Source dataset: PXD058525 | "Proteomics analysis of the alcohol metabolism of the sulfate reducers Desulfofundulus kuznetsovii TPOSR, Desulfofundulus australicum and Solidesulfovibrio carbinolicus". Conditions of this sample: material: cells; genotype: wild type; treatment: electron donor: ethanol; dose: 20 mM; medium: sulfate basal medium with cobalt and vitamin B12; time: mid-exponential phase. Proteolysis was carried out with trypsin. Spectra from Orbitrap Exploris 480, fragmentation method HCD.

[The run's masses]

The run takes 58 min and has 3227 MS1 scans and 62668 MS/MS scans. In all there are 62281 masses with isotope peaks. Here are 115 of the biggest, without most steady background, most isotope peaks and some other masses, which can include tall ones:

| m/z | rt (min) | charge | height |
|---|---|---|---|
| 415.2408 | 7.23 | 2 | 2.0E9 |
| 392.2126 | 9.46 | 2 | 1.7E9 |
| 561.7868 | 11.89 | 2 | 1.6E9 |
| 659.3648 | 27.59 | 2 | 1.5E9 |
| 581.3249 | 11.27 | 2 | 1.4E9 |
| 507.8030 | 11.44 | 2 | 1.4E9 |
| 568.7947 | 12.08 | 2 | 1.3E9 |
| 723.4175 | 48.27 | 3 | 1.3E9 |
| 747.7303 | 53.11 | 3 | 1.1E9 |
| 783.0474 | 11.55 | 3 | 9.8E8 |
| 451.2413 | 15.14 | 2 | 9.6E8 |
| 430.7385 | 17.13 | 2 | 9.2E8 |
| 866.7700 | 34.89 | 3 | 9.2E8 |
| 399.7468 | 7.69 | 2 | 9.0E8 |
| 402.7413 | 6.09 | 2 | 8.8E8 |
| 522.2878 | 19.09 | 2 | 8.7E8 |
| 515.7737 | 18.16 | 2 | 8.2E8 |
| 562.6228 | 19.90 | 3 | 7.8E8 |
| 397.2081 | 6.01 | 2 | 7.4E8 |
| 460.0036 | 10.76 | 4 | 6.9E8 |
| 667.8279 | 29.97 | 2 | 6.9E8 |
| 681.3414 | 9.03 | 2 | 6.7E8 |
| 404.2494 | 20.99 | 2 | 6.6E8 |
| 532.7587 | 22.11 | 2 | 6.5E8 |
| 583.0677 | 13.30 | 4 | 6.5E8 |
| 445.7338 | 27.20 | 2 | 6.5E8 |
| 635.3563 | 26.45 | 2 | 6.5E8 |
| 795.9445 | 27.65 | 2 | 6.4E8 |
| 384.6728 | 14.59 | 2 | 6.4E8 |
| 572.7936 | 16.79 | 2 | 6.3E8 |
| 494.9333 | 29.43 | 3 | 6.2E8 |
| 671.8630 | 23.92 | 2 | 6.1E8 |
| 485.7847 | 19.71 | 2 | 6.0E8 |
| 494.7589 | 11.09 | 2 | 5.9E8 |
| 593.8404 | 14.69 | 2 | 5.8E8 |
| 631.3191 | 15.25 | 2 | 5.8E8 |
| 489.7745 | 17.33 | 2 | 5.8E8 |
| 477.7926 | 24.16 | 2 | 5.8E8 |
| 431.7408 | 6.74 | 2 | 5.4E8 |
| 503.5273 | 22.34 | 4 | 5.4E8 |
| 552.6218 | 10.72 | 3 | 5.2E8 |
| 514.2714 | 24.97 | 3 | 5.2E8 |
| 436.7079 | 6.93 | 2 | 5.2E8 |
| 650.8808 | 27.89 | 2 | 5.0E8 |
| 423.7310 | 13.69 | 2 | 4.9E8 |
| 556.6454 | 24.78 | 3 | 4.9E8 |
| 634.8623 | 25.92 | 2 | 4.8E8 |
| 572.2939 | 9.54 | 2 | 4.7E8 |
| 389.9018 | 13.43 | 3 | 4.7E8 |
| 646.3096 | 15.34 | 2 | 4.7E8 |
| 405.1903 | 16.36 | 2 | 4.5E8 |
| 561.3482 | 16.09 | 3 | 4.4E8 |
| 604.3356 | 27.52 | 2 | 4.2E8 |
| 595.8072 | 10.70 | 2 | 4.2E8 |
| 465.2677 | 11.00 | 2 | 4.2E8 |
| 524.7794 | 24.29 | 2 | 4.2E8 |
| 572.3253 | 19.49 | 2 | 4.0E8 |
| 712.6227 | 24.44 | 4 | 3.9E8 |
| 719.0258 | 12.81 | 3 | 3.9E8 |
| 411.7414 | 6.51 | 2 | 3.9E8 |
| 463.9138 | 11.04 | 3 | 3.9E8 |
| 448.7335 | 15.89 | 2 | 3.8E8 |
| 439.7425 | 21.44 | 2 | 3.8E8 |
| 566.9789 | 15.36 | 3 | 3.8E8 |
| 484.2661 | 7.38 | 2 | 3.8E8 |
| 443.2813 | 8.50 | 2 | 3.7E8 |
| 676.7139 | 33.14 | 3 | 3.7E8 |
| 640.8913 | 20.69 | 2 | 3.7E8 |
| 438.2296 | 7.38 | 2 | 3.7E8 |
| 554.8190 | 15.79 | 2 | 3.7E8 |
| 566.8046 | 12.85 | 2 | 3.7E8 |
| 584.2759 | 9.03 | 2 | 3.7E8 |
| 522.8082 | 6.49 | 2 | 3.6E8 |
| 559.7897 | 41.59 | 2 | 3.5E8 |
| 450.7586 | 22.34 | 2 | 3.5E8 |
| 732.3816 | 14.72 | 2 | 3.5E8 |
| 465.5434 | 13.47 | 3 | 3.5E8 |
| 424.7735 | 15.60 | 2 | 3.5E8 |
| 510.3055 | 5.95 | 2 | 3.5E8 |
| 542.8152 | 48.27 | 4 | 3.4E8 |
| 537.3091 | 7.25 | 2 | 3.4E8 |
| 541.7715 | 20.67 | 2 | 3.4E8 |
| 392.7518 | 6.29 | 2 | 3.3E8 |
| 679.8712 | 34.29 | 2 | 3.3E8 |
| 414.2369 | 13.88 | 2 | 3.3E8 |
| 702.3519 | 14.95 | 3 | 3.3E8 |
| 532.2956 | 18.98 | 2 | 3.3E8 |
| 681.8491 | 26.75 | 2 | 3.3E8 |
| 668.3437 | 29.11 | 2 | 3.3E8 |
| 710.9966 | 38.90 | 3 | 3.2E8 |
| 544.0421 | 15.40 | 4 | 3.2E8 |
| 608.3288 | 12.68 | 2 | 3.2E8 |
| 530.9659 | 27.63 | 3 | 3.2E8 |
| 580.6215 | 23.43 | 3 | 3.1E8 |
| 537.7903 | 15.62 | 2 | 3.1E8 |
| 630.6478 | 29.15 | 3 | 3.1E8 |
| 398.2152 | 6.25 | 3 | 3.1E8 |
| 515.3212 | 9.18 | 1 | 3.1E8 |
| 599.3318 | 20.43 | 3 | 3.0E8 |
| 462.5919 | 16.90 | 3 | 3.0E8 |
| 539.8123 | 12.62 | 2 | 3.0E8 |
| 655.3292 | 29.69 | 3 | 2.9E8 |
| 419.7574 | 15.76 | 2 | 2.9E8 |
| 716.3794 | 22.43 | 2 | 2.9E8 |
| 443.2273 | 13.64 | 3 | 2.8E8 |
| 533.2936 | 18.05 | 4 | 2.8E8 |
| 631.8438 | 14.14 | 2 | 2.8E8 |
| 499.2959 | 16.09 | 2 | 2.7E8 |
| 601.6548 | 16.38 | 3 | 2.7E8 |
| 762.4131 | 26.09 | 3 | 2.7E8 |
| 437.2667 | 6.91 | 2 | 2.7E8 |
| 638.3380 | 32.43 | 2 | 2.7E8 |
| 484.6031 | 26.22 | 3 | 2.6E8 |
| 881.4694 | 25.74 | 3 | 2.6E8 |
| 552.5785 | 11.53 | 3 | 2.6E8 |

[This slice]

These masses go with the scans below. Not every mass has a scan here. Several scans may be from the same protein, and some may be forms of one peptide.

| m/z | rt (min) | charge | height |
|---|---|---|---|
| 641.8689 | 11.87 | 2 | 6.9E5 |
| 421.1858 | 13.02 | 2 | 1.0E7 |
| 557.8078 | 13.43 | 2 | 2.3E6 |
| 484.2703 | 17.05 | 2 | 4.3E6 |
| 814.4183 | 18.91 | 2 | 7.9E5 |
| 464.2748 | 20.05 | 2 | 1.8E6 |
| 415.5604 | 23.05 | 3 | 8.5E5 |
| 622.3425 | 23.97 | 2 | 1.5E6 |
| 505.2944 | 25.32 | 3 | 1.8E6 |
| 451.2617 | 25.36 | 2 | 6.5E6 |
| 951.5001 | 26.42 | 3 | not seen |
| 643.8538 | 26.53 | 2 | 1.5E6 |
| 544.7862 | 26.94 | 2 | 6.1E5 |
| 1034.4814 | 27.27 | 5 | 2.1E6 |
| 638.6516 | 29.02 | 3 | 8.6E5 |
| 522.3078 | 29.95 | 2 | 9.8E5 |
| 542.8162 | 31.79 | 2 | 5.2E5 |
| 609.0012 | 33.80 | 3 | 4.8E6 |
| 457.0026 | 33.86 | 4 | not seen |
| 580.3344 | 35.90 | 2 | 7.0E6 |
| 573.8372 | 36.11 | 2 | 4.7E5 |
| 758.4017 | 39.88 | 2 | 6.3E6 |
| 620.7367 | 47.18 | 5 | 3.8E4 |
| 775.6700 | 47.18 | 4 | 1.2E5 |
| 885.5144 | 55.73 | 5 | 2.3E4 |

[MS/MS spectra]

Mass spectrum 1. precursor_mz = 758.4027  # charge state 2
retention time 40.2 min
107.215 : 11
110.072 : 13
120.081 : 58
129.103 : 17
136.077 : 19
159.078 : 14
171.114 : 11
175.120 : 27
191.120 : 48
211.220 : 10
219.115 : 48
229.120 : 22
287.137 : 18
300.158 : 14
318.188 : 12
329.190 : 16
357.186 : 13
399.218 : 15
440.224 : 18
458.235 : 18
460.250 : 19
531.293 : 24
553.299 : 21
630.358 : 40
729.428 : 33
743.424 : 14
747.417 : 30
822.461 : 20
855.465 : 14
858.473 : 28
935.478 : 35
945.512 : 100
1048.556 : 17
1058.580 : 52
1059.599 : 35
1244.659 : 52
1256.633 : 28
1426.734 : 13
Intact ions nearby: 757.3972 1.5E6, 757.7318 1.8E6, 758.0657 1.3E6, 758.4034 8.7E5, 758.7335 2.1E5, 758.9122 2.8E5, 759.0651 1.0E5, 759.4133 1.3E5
Matched peaks:
y9: 945.512
y12: 1244.659
y10: 1058.580
y6: 630.358
y7: 729.428
y8: 858.473
y1: 175.120
y5: 531.293
EV internal: 229.120
b6-H2O: 553.299
y4: 460.250
b5: 458.235
b5-H2O: 440.224
b4: 329.190
b2: 159.078
LGE internal: 300.158
GL internal: 171.114
Best candidate: TGLGELSEVVAGLDR - 0.90

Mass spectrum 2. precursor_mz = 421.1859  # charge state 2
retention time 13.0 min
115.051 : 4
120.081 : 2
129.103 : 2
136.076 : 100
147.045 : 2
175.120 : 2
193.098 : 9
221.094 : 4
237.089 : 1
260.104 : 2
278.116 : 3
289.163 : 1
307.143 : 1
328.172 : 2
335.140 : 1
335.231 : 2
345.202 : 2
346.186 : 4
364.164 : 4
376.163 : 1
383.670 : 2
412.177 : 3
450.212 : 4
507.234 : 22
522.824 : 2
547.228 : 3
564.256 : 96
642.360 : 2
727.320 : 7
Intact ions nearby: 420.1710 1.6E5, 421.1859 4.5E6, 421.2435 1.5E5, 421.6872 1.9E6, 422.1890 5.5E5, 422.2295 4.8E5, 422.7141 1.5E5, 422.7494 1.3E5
Matched peaks: no ion series assigned
Best candidate: no confident match

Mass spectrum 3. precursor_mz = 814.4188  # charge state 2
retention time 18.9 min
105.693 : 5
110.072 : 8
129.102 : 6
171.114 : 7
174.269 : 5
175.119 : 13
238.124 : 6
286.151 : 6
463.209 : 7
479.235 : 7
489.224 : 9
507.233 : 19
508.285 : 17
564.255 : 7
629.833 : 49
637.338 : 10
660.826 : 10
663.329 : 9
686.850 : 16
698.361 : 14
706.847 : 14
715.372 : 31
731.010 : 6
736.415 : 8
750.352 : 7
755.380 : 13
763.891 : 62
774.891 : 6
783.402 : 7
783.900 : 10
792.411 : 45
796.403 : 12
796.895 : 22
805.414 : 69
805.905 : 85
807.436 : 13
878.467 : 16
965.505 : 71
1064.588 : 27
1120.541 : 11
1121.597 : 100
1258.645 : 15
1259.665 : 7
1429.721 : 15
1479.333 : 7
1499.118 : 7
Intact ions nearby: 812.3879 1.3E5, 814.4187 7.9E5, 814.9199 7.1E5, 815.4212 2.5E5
Matched peaks:
y11: 1121.597
precursor-NH3++: 805.905
y9: 965.505
precursor-H2O++: 805.414
y15++: 763.891
y12++: 629.833
y14++: 715.372
y10: 1064.588
b5: 507.233
y4: 508.285
y8: 878.467
y13++: 686.850
y12: 1258.645
y14: 1429.721
y14-NH3++: 706.847
y7: 807.436
y15-NH3++: 755.380
y1: 175.119
b12: 1120.541
y5: 637.338
b7: 663.329
b5-H2O: 489.224
H immonium: 110.072
b6: 564.255
b8: 750.352
a2: 171.114
PGNHG internal: 463.209
a5: 479.235
Best candidate: TPGNHGVSAAVEYAVR - 0.99

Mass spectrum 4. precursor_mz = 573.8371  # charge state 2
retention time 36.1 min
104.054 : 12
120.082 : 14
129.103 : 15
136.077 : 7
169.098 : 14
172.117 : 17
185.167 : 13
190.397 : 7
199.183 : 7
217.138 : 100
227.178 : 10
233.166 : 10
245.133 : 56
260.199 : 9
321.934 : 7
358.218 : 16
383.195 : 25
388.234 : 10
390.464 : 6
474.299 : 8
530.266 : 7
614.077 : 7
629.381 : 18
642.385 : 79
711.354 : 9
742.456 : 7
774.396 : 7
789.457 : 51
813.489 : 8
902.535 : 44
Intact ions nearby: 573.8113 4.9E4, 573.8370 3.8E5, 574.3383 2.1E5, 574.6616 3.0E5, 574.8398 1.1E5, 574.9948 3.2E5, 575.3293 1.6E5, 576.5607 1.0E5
Matched peaks:
a2: 217.138
y6: 642.385
b2: 245.133
y7: 789.457
y8: 902.535
PAVD internal: 383.195
b3: 358.218
y1-H2O: 129.103
F immonium: 120.082
PA internal: 169.098
M immonium: 104.054
II internal: 227.178
y2: 260.199
y4: 474.299
II-CO internal: 199.183
Best candidate: MIIFPAVDIK - 0.99

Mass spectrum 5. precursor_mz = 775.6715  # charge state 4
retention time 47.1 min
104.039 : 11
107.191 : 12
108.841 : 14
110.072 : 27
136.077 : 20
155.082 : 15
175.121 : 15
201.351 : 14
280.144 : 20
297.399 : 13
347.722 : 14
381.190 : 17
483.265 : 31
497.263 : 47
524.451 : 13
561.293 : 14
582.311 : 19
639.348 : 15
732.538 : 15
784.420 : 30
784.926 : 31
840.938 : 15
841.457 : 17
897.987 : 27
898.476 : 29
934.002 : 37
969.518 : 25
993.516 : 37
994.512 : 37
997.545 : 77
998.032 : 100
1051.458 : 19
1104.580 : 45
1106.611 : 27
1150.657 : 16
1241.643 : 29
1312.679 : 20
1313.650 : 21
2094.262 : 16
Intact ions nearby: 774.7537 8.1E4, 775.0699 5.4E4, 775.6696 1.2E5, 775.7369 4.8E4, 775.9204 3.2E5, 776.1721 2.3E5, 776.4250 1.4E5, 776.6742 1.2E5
Matched peaks:
y20++: 997.545
b11++: 497.263
y10: 1104.580
b11 13C: 994.512
b11: 993.516
y15++ 13C: 784.926
y15++: 784.420
y11: 1241.643
H immonium: 110.072
b12: 1106.611
y17++: 897.987
y12: 1312.679
b3: 280.144
b13++: 582.311
b4: 381.190
y1: 175.121
Best candidate: AAHTIKGDAGAIGAANLAALAHGAESVLELMR - 0.90

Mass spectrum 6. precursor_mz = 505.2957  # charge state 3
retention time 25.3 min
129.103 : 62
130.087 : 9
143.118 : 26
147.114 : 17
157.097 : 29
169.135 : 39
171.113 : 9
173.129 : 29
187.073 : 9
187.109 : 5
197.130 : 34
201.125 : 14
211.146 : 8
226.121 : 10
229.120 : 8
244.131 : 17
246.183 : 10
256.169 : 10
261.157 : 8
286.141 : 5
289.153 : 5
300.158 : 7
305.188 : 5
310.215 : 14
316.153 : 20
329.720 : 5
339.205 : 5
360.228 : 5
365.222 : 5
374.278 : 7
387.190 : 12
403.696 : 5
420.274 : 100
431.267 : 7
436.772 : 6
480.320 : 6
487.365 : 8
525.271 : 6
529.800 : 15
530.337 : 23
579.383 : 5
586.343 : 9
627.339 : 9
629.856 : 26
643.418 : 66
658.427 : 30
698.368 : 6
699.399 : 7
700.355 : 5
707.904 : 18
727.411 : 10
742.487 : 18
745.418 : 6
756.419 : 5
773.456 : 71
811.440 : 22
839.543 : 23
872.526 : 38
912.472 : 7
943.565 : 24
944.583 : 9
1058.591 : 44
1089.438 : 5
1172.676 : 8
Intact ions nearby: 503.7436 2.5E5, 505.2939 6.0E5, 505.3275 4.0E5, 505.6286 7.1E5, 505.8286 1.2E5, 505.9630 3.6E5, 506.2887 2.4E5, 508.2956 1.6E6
Matched peaks:
y7: 773.456
a2: 129.103
y10: 1058.591
y8: 872.526
y6: 658.427
b2: 157.097
SL-CO internal: 173.129
y12++: 629.856
y9: 943.565
SLD internal: 316.153
y14++: 707.904
GVS internal: 244.131
y1: 147.114
y10++: 529.800
SL internal: 201.125
SLDA internal: 387.190
y2: 246.183
b3: 256.169
GVS-H2O internal: 226.121
y1-NH3: 130.087
y11++: 586.343
DA internal: 187.073
y4: 487.365
LD internal: 229.120
LDA internal: 300.158
y3: 374.278
y14-NH3++: 699.399
y8++: 436.772
y7-NH3: 756.419
y6++: 329.720
VS internal: 187.109
DAV internal: 286.141
Best candidate: VGVSLDAVDGNLKVK - 0.99
Likely co-fragmented peptide: GLPVIVAVNK [z=2] - b2 171.113, y2 261.157, y3 360.228, y4 431.267, b5 480.320, y5 530.337, y6 643.418, y7 742.487, y8 839.543

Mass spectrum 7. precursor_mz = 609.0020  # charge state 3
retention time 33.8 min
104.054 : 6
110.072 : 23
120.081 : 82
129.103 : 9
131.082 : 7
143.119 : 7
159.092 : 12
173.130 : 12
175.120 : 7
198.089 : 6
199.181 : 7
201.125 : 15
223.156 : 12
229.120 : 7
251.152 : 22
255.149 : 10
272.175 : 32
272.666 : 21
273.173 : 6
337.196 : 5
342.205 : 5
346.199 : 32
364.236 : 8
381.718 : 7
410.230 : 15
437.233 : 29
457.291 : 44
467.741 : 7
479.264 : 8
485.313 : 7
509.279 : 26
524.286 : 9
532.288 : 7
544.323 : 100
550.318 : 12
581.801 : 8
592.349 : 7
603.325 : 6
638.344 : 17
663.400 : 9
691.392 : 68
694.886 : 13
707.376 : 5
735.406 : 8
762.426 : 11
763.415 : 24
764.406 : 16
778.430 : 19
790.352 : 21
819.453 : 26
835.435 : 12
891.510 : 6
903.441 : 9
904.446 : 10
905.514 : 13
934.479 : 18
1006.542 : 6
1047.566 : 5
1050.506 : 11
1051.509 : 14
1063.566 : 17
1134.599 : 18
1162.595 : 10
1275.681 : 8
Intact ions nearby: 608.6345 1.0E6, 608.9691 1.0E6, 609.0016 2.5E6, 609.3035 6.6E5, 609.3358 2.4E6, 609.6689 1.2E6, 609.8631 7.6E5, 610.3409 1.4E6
Matched peaks:
y5: 544.323
F immonium: 120.081
y6: 691.392
y4: 457.291
y6++: 346.199
y2: 272.175
b3: 437.233
y14+++: 509.279
y8: 819.453
y14++: 763.415
H immonium: 110.072
LH internal: 251.152
y5++: 272.666
b6: 778.430
b10: 1134.599
y9: 934.479
b9: 1063.566
y12++: 638.344
ID-CO internal: 201.125
y8++: 410.230
y13++: 694.886
b4: 550.318
LH-CO internal: 223.156
W immonium: 159.092
y7: 762.426
y2-NH3: 255.149
y11: 1162.595
y10++: 524.286
b5: 663.400
y12: 1275.681
HLID internal: 479.264
y11++: 581.801
LHL internal: 364.236
y9++: 467.741
y1: 175.120
y7++: 381.718
ID internal: 229.120
b9++: 532.288
b7: 891.510
precursor-NH3+++: 603.325
b8: 1006.542
y6-H2O++: 337.196
y10: 1047.566
LID internal: 342.205
Best candidate: WLHLIDLDGAFSGKPR - 0.99

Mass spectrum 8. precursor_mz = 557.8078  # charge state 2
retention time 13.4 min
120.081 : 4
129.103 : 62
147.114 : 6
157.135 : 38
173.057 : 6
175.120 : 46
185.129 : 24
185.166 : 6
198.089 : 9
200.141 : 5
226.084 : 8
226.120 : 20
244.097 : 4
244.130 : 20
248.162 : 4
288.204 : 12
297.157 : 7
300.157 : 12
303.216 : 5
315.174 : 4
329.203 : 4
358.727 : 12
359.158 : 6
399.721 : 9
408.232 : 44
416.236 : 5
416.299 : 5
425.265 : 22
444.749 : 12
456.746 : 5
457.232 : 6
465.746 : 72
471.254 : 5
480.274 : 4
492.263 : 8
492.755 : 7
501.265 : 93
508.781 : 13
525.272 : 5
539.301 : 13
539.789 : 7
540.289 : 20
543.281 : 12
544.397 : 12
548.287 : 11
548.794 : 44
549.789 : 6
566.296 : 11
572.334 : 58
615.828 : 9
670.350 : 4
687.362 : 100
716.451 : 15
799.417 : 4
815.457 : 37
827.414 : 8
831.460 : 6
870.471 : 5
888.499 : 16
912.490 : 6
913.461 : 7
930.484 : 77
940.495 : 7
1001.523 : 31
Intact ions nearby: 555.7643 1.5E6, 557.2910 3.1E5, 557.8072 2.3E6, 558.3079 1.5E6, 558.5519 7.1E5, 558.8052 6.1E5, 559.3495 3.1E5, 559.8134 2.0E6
Matched peaks:
y5: 687.362
y8++: 501.265
y7: 930.484
y7++: 465.746
y4: 572.334
y1: 175.120
y6++: 408.232
a2: 157.135
y6: 815.457
y8: 1001.523
b2: 185.129
y3: 425.265
DK internal: 244.130
b5: 543.281
y2: 288.204
b3: 300.157
y6-NH3++: 399.721
b7: 827.414
y8-H2O++: 492.263
y7-NH3: 913.461
y8-NH3++: 492.755
b8: 940.495
DKD internal: 359.158
y7-NH3++: 457.232
b5-H2O: 525.272
y7-H2O++: 456.746
F immonium: 120.081
a7: 799.417
Best candidate: LADKDFHLR - 0.99

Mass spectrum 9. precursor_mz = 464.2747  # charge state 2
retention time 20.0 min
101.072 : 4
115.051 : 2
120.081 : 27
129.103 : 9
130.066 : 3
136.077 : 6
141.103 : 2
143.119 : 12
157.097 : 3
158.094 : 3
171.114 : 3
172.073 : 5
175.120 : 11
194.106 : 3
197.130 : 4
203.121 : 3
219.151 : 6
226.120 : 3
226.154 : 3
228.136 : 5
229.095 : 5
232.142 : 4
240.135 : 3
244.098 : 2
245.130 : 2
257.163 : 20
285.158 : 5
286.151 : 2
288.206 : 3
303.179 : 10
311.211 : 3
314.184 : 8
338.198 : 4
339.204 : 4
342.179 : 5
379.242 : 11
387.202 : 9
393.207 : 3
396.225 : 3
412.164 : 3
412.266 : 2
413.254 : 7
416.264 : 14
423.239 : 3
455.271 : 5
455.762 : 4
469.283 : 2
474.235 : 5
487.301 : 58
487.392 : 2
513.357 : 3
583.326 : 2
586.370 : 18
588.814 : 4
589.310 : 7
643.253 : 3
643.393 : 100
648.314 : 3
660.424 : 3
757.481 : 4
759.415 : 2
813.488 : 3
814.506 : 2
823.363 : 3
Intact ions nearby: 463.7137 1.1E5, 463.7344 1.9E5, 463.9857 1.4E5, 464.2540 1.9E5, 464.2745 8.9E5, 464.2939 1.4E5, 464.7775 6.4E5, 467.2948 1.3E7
Matched peaks:
y7: 643.393
y5: 487.301
a4: 257.163
y6: 586.370
y4: 416.264
GL-CO internal: 143.119
y1: 175.120
y3: 303.179
GV-CO internal: 129.103
a5: 314.184
GGL internal: 228.136
b3: 172.073
b5: 342.179
b4: 285.158
precursor-H2O++: 455.271
precursor-NH3++: 455.762
y2: 232.142
GL internal: 171.114
b6-H2O: 423.239
y1-NH3: 158.094
GV internal: 157.097
b2: 115.051
y3-NH3: 286.151
Best candidate: GGGLGVALAGR - 0.99

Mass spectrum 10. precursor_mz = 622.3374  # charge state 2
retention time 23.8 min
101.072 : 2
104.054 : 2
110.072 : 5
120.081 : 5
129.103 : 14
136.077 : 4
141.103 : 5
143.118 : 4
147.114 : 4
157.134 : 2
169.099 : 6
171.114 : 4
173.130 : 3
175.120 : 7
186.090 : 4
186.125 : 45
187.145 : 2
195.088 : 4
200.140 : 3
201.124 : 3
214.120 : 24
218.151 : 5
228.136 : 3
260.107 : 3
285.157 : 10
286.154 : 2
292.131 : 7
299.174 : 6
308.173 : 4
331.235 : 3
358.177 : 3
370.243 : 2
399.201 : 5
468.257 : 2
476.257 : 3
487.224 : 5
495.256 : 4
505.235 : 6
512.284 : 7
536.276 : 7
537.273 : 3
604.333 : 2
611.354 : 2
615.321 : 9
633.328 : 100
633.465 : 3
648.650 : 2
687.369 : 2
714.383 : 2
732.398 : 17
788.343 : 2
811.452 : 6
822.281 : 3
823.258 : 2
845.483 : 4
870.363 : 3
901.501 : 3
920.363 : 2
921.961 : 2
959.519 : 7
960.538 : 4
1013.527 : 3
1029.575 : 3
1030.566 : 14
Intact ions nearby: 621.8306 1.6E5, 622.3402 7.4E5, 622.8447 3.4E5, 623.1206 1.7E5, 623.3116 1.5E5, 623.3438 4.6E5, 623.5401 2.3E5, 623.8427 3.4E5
Matched peaks:
y5: 633.328
a2: 186.125
b2: 214.120
y6: 732.398
y1-H2O: 129.103
y9: 1030.566
b3: 285.157
y5-H2O: 615.321
y4: 536.276
y8: 959.519
b5: 512.284
ANL internal: 299.174
PPYE internal: 487.224
b4: 399.201
Y immonium: 136.077
y7: 845.483
b5-NH3: 495.256
VA-CO internal: 143.118
VA internal: 171.114
y1: 147.114
AN internal: 186.090
y9-NH3: 1013.527
PPY internal: 358.177
NL internal: 228.136
NL-CO internal: 200.140
y6-H2O: 714.383
b6: 611.354
Best candidate: NVANLVPPYEK - 0.90

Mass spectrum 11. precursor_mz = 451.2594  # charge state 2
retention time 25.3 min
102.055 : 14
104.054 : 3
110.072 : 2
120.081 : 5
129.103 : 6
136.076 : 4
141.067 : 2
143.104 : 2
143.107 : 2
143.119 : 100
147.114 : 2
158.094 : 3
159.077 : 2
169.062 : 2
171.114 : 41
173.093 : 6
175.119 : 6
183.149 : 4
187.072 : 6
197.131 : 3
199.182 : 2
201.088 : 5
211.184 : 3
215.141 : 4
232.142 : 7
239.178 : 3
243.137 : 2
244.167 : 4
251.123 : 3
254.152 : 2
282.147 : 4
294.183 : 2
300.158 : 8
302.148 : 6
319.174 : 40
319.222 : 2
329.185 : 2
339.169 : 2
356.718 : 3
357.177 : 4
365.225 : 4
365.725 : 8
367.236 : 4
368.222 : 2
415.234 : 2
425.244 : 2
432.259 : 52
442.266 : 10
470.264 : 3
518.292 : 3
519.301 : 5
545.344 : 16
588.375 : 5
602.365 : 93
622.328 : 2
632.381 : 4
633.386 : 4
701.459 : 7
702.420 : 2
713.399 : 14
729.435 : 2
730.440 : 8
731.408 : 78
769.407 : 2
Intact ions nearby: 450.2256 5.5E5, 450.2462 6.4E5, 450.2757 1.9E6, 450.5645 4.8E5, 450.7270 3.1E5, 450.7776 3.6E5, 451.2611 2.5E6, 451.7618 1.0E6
Matched peaks:
a2: 143.119
y6: 602.365
y7: 731.408
y4: 432.259
b2: 171.114
y3: 319.174
y5: 545.344
E immonium: 102.055
y7-H2O: 713.399
a5: 442.266
b3: 300.158
y2: 232.142
y1: 175.119
EG internal: 187.072
y3-NH3: 302.148
b4: 357.177
LE-CO internal: 215.141
b3-H2O: 282.147
b5: 470.264
y1-NH3: 158.094
a4: 329.185
EG-CO internal: 159.077
LE internal: 243.137
y4-NH3: 415.234
b4-H2O: 339.169
EG-H2O internal: 169.062
Best candidate: GLEGLISGR - 0.90

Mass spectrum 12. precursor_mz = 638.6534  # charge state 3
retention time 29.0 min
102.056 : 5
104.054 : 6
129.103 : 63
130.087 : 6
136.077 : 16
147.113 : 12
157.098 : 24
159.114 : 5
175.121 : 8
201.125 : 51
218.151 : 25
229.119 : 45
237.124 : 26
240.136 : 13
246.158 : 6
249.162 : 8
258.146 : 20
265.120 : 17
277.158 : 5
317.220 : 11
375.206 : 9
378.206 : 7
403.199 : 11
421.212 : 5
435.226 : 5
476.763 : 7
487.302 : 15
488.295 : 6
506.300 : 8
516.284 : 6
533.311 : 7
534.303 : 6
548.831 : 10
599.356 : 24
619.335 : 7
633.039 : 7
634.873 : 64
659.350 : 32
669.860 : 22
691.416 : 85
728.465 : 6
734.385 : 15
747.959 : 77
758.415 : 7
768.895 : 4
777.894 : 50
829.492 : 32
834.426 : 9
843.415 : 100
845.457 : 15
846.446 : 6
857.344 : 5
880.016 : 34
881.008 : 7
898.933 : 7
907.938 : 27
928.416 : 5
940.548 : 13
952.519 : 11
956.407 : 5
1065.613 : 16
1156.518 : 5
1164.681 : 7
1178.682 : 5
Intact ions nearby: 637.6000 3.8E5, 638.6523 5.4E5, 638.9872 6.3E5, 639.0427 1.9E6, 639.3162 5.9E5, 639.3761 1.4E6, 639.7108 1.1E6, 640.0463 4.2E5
Matched peaks: no ion series assigned
Best candidate: no peptide assigned

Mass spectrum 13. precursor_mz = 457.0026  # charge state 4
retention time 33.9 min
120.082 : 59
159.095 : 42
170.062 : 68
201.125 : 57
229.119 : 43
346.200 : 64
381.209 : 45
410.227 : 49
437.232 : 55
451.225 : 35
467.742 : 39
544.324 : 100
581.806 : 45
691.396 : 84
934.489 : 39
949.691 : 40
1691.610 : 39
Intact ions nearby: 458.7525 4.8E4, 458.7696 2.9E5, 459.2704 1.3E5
Same neutral mass as scan 7, in a different charge state and at about the same time. Recurring here: scan 7's b3, y5, y6, y6++, y8++, y9, y9++ and y11++.
Matched peaks:
y5: 544.324
y6: 691.396
y6++: 346.200
F immonium: 120.082
ID-CO internal: 201.125
b3: 437.232
y8++: 410.227
y11++: 581.806
ID internal: 229.119
W immonium: 159.095
y9: 934.489
y9++: 467.742
Best candidate: WLHLIDLDGAFSGKPR - 0.90

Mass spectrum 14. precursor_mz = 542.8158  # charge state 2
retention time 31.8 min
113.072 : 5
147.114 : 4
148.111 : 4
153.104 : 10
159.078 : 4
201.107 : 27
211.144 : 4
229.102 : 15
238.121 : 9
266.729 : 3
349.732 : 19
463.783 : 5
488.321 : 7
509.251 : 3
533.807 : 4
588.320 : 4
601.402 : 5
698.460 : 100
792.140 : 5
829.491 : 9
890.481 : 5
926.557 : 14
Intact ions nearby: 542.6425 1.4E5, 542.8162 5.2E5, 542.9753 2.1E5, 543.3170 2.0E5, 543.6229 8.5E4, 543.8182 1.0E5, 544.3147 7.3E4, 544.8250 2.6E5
Matched peaks:
y6: 698.460
PM-CO internal: 201.107
y6++: 349.732
PM internal: 229.102
y8: 926.557
b3-H2O: 238.121
y7: 829.491
y4: 488.321
y8++: 463.783
y5: 601.402
b2: 159.078
PL internal: 211.144
precursor-H2O++: 533.807
Best candidate: GTPMPLLSLR - 0.99

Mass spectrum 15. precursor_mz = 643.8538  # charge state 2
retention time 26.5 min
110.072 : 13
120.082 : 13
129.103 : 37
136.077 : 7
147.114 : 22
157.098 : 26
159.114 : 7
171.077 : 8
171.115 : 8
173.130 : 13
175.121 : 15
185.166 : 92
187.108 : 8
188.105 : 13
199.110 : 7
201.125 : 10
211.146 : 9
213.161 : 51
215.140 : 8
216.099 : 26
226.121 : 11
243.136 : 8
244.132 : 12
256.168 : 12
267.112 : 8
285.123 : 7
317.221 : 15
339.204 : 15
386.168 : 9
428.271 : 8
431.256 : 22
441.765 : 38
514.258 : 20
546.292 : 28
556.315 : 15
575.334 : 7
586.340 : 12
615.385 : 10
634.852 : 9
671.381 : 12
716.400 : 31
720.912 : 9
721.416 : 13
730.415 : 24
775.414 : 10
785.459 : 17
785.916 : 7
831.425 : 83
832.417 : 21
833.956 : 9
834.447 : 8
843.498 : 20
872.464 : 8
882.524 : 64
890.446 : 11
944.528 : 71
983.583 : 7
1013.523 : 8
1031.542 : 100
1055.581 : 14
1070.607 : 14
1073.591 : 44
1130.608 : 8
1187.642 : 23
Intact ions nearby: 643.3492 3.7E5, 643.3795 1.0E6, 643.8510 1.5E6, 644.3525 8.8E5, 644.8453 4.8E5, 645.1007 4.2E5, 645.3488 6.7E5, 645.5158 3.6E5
Relative to scan 6, this peptide measures about 227.17 Da lighter. Recurring here: that scan's b2, b3 and y1. Moved by the same mass: scan 6's y6 to 431.256 (y4 here), y7 to 546.292 (y5 here), y9 to 716.400 (y7 here), y10 to 831.425 (y8 here).
Matched peaks:
y10: 1031.542
y8: 831.425
a2: 129.103
y7: 716.400
y5: 546.292
b2: 157.098
y12: 1187.642
y1: 147.114
y4: 431.256
GVS internal: 244.132
b3: 256.168
GVS-H2O internal: 226.121
precursor-H2O++: 634.852
VDGN internal: 386.168
y11: 1130.608
y10-H2O: 1013.523
Best candidate: VGVSLDAVDGNLK - 0.99

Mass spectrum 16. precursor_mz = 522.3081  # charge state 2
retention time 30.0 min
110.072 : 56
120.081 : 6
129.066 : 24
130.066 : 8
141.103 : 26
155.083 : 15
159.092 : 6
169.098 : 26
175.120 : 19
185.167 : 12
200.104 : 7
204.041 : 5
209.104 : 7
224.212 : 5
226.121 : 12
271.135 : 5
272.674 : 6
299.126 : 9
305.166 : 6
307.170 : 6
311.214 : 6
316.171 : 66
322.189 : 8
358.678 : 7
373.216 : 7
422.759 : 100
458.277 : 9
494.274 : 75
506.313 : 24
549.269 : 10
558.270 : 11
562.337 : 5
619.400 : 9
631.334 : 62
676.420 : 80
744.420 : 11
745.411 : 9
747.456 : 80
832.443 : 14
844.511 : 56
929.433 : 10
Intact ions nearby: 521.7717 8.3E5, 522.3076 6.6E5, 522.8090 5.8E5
Matched peaks:
y8++: 422.759
y6: 676.420
y7: 747.456
y8: 844.511
AP internal: 169.098
AP-CO internal: 141.103
y4: 506.313
b2: 129.066
y1: 175.120
GAP internal: 226.121
y9++: 458.277
y5: 619.400
y2: 322.189
b3: 200.104
y2-NH3: 305.166
F immonium: 120.081
Best candidate: AGAPAGLALFR - 0.99

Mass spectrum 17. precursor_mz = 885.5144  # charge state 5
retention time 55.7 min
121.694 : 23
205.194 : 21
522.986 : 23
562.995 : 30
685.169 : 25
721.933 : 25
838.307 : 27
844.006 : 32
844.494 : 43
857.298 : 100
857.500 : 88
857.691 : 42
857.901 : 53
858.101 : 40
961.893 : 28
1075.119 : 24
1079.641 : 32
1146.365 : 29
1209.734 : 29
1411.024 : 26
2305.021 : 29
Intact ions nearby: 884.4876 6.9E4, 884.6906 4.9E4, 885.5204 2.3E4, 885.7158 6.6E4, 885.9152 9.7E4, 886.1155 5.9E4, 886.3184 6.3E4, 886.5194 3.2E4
Matched peaks: no ion series assigned
Best candidate: no reliable match

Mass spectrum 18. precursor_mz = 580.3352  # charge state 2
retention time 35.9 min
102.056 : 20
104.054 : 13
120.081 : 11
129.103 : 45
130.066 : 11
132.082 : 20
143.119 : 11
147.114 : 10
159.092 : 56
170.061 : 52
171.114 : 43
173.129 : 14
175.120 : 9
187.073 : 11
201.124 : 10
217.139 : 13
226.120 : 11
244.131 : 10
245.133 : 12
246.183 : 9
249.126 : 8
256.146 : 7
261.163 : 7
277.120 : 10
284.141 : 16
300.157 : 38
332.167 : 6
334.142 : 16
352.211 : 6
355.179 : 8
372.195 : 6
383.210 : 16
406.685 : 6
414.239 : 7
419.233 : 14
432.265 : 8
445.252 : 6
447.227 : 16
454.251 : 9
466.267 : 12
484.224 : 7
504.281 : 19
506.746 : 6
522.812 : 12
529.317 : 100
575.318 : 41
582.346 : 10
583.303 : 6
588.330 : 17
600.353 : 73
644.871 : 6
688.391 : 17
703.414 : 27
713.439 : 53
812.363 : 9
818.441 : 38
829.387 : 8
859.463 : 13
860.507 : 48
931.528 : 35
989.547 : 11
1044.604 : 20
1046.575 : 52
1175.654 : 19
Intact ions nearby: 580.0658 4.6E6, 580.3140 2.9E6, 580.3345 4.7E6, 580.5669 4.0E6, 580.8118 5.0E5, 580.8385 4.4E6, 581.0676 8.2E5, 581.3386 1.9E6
Matched peaks:
y4: 529.317
y5: 600.353
W immonium: 159.092
y6: 713.439
y9: 1046.575
y7: 860.507
y1-H2O: 129.103
b2: 171.114
b3: 300.157
E immonium: 102.056
PWV internal: 383.210
PW internal: 284.141
b4: 447.227
GEF internal: 334.142
a4: 419.233
a2: 143.119
y8: 989.547
GE internal: 187.073
F immonium: 120.081
EF internal: 277.120
y1: 147.114
y2: 246.183
APWV internal: 454.251
EF-CO internal: 249.126
APW internal: 355.179
y3: 432.265
FI internal: 261.163
PW-CO internal: 256.146
Best candidate: LGEFIAPWVK - 0.99
Likely co-fragmented peptide: WADKVGGDISIMLLDKASLER [z=4] - y1 175.120, y4 504.281, y5 575.318, y6 703.414, y7 818.441, b8 829.387, y8 931.528, y9 1044.604, y10 1175.654

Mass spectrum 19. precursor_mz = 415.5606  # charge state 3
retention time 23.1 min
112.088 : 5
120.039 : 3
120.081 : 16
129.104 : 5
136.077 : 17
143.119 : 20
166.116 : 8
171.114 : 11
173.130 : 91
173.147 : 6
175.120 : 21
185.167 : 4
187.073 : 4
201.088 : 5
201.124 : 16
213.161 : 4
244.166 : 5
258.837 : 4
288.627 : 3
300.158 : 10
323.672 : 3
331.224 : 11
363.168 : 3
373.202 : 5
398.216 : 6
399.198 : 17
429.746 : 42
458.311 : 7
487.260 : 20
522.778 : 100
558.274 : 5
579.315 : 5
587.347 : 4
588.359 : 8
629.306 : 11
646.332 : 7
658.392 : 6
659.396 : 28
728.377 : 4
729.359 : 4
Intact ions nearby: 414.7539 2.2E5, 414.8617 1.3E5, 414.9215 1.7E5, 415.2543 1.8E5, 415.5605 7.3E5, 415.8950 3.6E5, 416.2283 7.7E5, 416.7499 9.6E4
Matched peaks:
y9++: 522.778
a2: 173.130
y7++: 429.746
y1: 175.120
y8++: 487.260
VA-CO internal: 143.119
b2: 201.124
y2: 331.224
y5-NH3: 629.306
VA internal: 171.114
LAD internal: 300.158
y2++: 166.116
y5: 646.332
y4-NH3: 558.274
a3: 244.166
AE internal: 201.088
y10++: 579.315
y6++: 373.202
R-NH3 immonium: 112.088
LV internal: 213.161
AD internal: 187.073
LV-CO internal: 185.167
y6-NH3: 728.377
y5++: 323.672
Best candidate: SLADLVAEDRR - 0.99

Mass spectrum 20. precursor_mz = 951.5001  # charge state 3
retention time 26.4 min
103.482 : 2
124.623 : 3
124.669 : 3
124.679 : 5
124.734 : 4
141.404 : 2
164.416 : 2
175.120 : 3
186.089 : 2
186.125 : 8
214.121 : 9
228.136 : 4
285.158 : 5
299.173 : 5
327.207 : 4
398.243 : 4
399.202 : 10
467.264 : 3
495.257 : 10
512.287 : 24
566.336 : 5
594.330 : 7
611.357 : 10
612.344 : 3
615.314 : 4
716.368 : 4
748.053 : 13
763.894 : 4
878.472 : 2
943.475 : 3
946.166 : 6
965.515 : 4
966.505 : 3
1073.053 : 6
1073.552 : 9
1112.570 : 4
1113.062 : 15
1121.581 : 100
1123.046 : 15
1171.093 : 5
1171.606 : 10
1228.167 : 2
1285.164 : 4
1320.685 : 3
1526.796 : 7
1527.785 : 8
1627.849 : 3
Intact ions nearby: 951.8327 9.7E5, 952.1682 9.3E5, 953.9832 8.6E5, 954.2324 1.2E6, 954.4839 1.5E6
Compared with scan 3, this peptide measures about 1224.66 Da heavier. The peaks in common include scan 3's y1, y8, y9 and y15++.
Matched peaks:
y21++: 1121.581
b5: 512.287
y21-NH3++: 1113.062
b5-NH3: 495.257
b6: 611.357
b4: 399.202
b2: 214.121
y20++ 13C: 1073.552
a2: 186.125
b6-NH3: 594.330
y15: 1526.796
y20++: 1073.053
ANL internal: 299.173
b3: 285.158
y21-H2O++: 1112.570
y15++: 763.894
VANL internal: 398.243
NL internal: 228.136
NLV internal: 327.207
PPYEKT internal: 716.368
y9: 965.515
y1: 175.120
y16: 1627.849
y8: 878.472
AN internal: 186.089
Best candidate: NVANLVPPYEKTPGNHGVSAAVEYAVR - 0.90

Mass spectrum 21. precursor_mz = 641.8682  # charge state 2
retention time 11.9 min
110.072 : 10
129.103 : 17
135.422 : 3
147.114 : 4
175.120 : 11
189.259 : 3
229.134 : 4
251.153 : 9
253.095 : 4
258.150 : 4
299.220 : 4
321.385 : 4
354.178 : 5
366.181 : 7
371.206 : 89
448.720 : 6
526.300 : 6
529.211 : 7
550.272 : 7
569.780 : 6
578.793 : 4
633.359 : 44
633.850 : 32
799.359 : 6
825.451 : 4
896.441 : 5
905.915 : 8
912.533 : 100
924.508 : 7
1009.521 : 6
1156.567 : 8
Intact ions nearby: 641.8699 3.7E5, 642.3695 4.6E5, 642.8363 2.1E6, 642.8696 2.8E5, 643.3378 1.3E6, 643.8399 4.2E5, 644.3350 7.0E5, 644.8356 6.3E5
Matched peaks:
y9: 912.533
b3: 371.206
precursor-NH3++: 633.359
y1: 175.120
b9: 924.508
b3-NH3: 354.178
y2-NH3: 229.134
Best candidate: RVDPATGQVLAR - 0.30

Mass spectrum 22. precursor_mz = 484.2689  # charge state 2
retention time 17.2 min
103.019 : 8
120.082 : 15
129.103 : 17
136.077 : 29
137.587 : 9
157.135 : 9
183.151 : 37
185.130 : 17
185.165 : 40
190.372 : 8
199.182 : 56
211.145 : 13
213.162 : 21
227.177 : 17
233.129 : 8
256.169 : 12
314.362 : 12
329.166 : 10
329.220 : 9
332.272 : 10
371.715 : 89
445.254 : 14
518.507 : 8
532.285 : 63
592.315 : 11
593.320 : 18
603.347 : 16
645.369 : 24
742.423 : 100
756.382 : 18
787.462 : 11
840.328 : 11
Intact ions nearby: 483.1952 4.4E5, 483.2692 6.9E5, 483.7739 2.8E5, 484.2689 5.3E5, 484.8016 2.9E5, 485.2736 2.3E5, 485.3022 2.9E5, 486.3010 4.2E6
Matched peaks:
a2: 185.165
Y immonium: 136.077
b2: 213.162
y1-H2O: 129.103
y5: 592.315
Best candidate: VLYPYANK - 0.90

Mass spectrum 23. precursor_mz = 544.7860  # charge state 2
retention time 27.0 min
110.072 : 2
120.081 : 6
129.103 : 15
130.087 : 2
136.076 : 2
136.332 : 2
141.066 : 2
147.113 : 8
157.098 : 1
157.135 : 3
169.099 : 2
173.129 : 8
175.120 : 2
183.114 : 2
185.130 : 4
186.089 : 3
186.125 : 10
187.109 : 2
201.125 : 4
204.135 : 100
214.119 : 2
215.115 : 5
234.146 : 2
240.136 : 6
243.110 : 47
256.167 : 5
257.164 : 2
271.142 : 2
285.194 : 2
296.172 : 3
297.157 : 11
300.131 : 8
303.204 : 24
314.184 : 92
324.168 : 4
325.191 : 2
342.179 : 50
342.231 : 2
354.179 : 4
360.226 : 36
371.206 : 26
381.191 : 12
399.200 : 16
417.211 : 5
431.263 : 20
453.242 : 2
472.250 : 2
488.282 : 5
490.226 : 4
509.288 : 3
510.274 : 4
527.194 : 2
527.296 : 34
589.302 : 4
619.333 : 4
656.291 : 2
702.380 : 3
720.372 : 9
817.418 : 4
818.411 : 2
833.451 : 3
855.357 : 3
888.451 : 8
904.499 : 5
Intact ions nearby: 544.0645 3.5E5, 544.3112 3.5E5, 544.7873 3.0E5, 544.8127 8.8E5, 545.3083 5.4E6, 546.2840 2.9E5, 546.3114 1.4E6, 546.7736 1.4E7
Compared with scan 19, this peptide measures about 156.10 Da lighter. The peaks in common include that scan's b2 and y1. Shifted by that mass: that scan's y5 to 490.226 (y4 here).
Matched peaks:
a2: 173.129
y8: 888.451
y4: 490.226
b2: 201.125
y7: 817.418
y5: 589.302
y6: 702.380
y1: 175.120
b2-H2O: 183.114
Best candidate: SLADLVAEDR - 0.90

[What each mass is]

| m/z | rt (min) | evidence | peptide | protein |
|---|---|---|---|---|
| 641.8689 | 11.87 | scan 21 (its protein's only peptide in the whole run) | RVDPATGQVLAR (only a guess) | Glutamine cyclotransferase (A0A4P6HKZ0), if the peptide is right (rests on one peptide) |
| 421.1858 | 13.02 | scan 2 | unlabelled | - |
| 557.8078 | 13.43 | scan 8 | LADKDFHLR | Carbonic anhydrase (A0A4P6HJ21) |
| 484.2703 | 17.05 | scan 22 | VLYPYANK | hisA |
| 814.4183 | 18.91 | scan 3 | TPGNHGVSAAVEYAVR | Carbonic anhydrase (A0A4P6HJ21) |
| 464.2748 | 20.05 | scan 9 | GGGLGVALAGR | ADP-heptose--LPS heptosyltransferase (A0A4P6HND8) |
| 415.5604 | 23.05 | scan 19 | SLADLVAEDRR | Rrf2 family transcriptional regulator (A0A4P6HL96) |
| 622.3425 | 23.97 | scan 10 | NVANLVPPYEK | Carbonic anhydrase (A0A4P6HJ21) |
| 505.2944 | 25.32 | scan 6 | VGVSLDAVDGNLKVK | hisA |
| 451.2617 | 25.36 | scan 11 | GLEGLISGR | hisA |
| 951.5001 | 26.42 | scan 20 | NVANLVPPYEKTPGNHGVSAAVEYAVR | Carbonic anhydrase (A0A4P6HJ21) |
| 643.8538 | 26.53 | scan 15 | VGVSLDAVDGNLK | hisA |
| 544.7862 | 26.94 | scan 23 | SLADLVAEDR | Rrf2 family transcriptional regulator (A0A4P6HL96) |
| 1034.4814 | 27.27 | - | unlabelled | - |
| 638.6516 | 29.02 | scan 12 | unlabelled | - |
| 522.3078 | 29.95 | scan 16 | AGAPAGLALFR | ADP-heptose--LPS heptosyltransferase (A0A4P6HND8) |
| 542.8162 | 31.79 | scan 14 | GTPMPLLSLR | Chemotaxis protein CheA (A0A4P6HPI6) |
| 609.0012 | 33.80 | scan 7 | WLHLIDLDGAFSGKPR | hisA |
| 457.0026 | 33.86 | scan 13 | WLHLIDLDGAFSGKPR | hisA |
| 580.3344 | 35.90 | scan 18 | LGEFIAPWVK | Carbonic anhydrase (A0A4P6HJ21) |
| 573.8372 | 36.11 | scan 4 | MIIFPAVDIK | hisA |
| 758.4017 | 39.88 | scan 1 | TGLGELSEVVAGLDR | ADP-heptose--LPS heptosyltransferase (A0A4P6HND8) |
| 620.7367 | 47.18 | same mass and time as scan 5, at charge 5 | AAHTIKGDAGAIGAANLAALAHGAESVLELMR | Chemotaxis protein CheA (A0A4P6HPI6) |
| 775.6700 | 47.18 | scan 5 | AAHTIKGDAGAIGAANLAALAHGAESVLELMR | Chemotaxis protein CheA (A0A4P6HPI6) |
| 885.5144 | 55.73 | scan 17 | unlabelled | - |

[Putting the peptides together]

- Scans 1, 9 and 16: 3 peptides of ADP-heptose--LPS heptosyltransferase (C3Y92_13350, A0A4P6HND8, Solidesulfovibrio carbinolicus). These scans cover residues 173-183, 244-258 and 340-350 of its 423 residues.
- Scans 3, 8, 10, 18 and 20: 5 peptides of Carbonic anhydrase (C3Y92_00385, A0A4P6HJ21, Solidesulfovibrio carbinolicus). These scans cover residues 65-91, 120-129 and 142-150 of its 218 residues.
- Scans 4, 6, 7, 11, 13, 15 and 22: 6 peptides of 1-(5-phosphoribosyl)-5-[(5-phosphoribosylamino)methylideneamino] imidazole-4-carboxamide isomerase (hisA, A0A4P6HKC4, Solidesulfovibrio carbinolicus). These scans cover residues 1-10, 46-61, 124-138 and 207-223 of its 247 residues.
- Scans 5 and 14: 2 peptides of Chemotaxis protein CheA (C3Y92_18970, A0A4P6HPI6, Solidesulfovibrio carbinolicus). These scans cover residues 47-78 and 452-461 of its 547 residues.
- Scans 19 and 23: 2 peptides of Rrf2 family transcriptional regulator (C3Y92_00770, A0A4P6HL96, Solidesulfovibrio carbinolicus). These scans cover residues 128-138 of its 150 residues.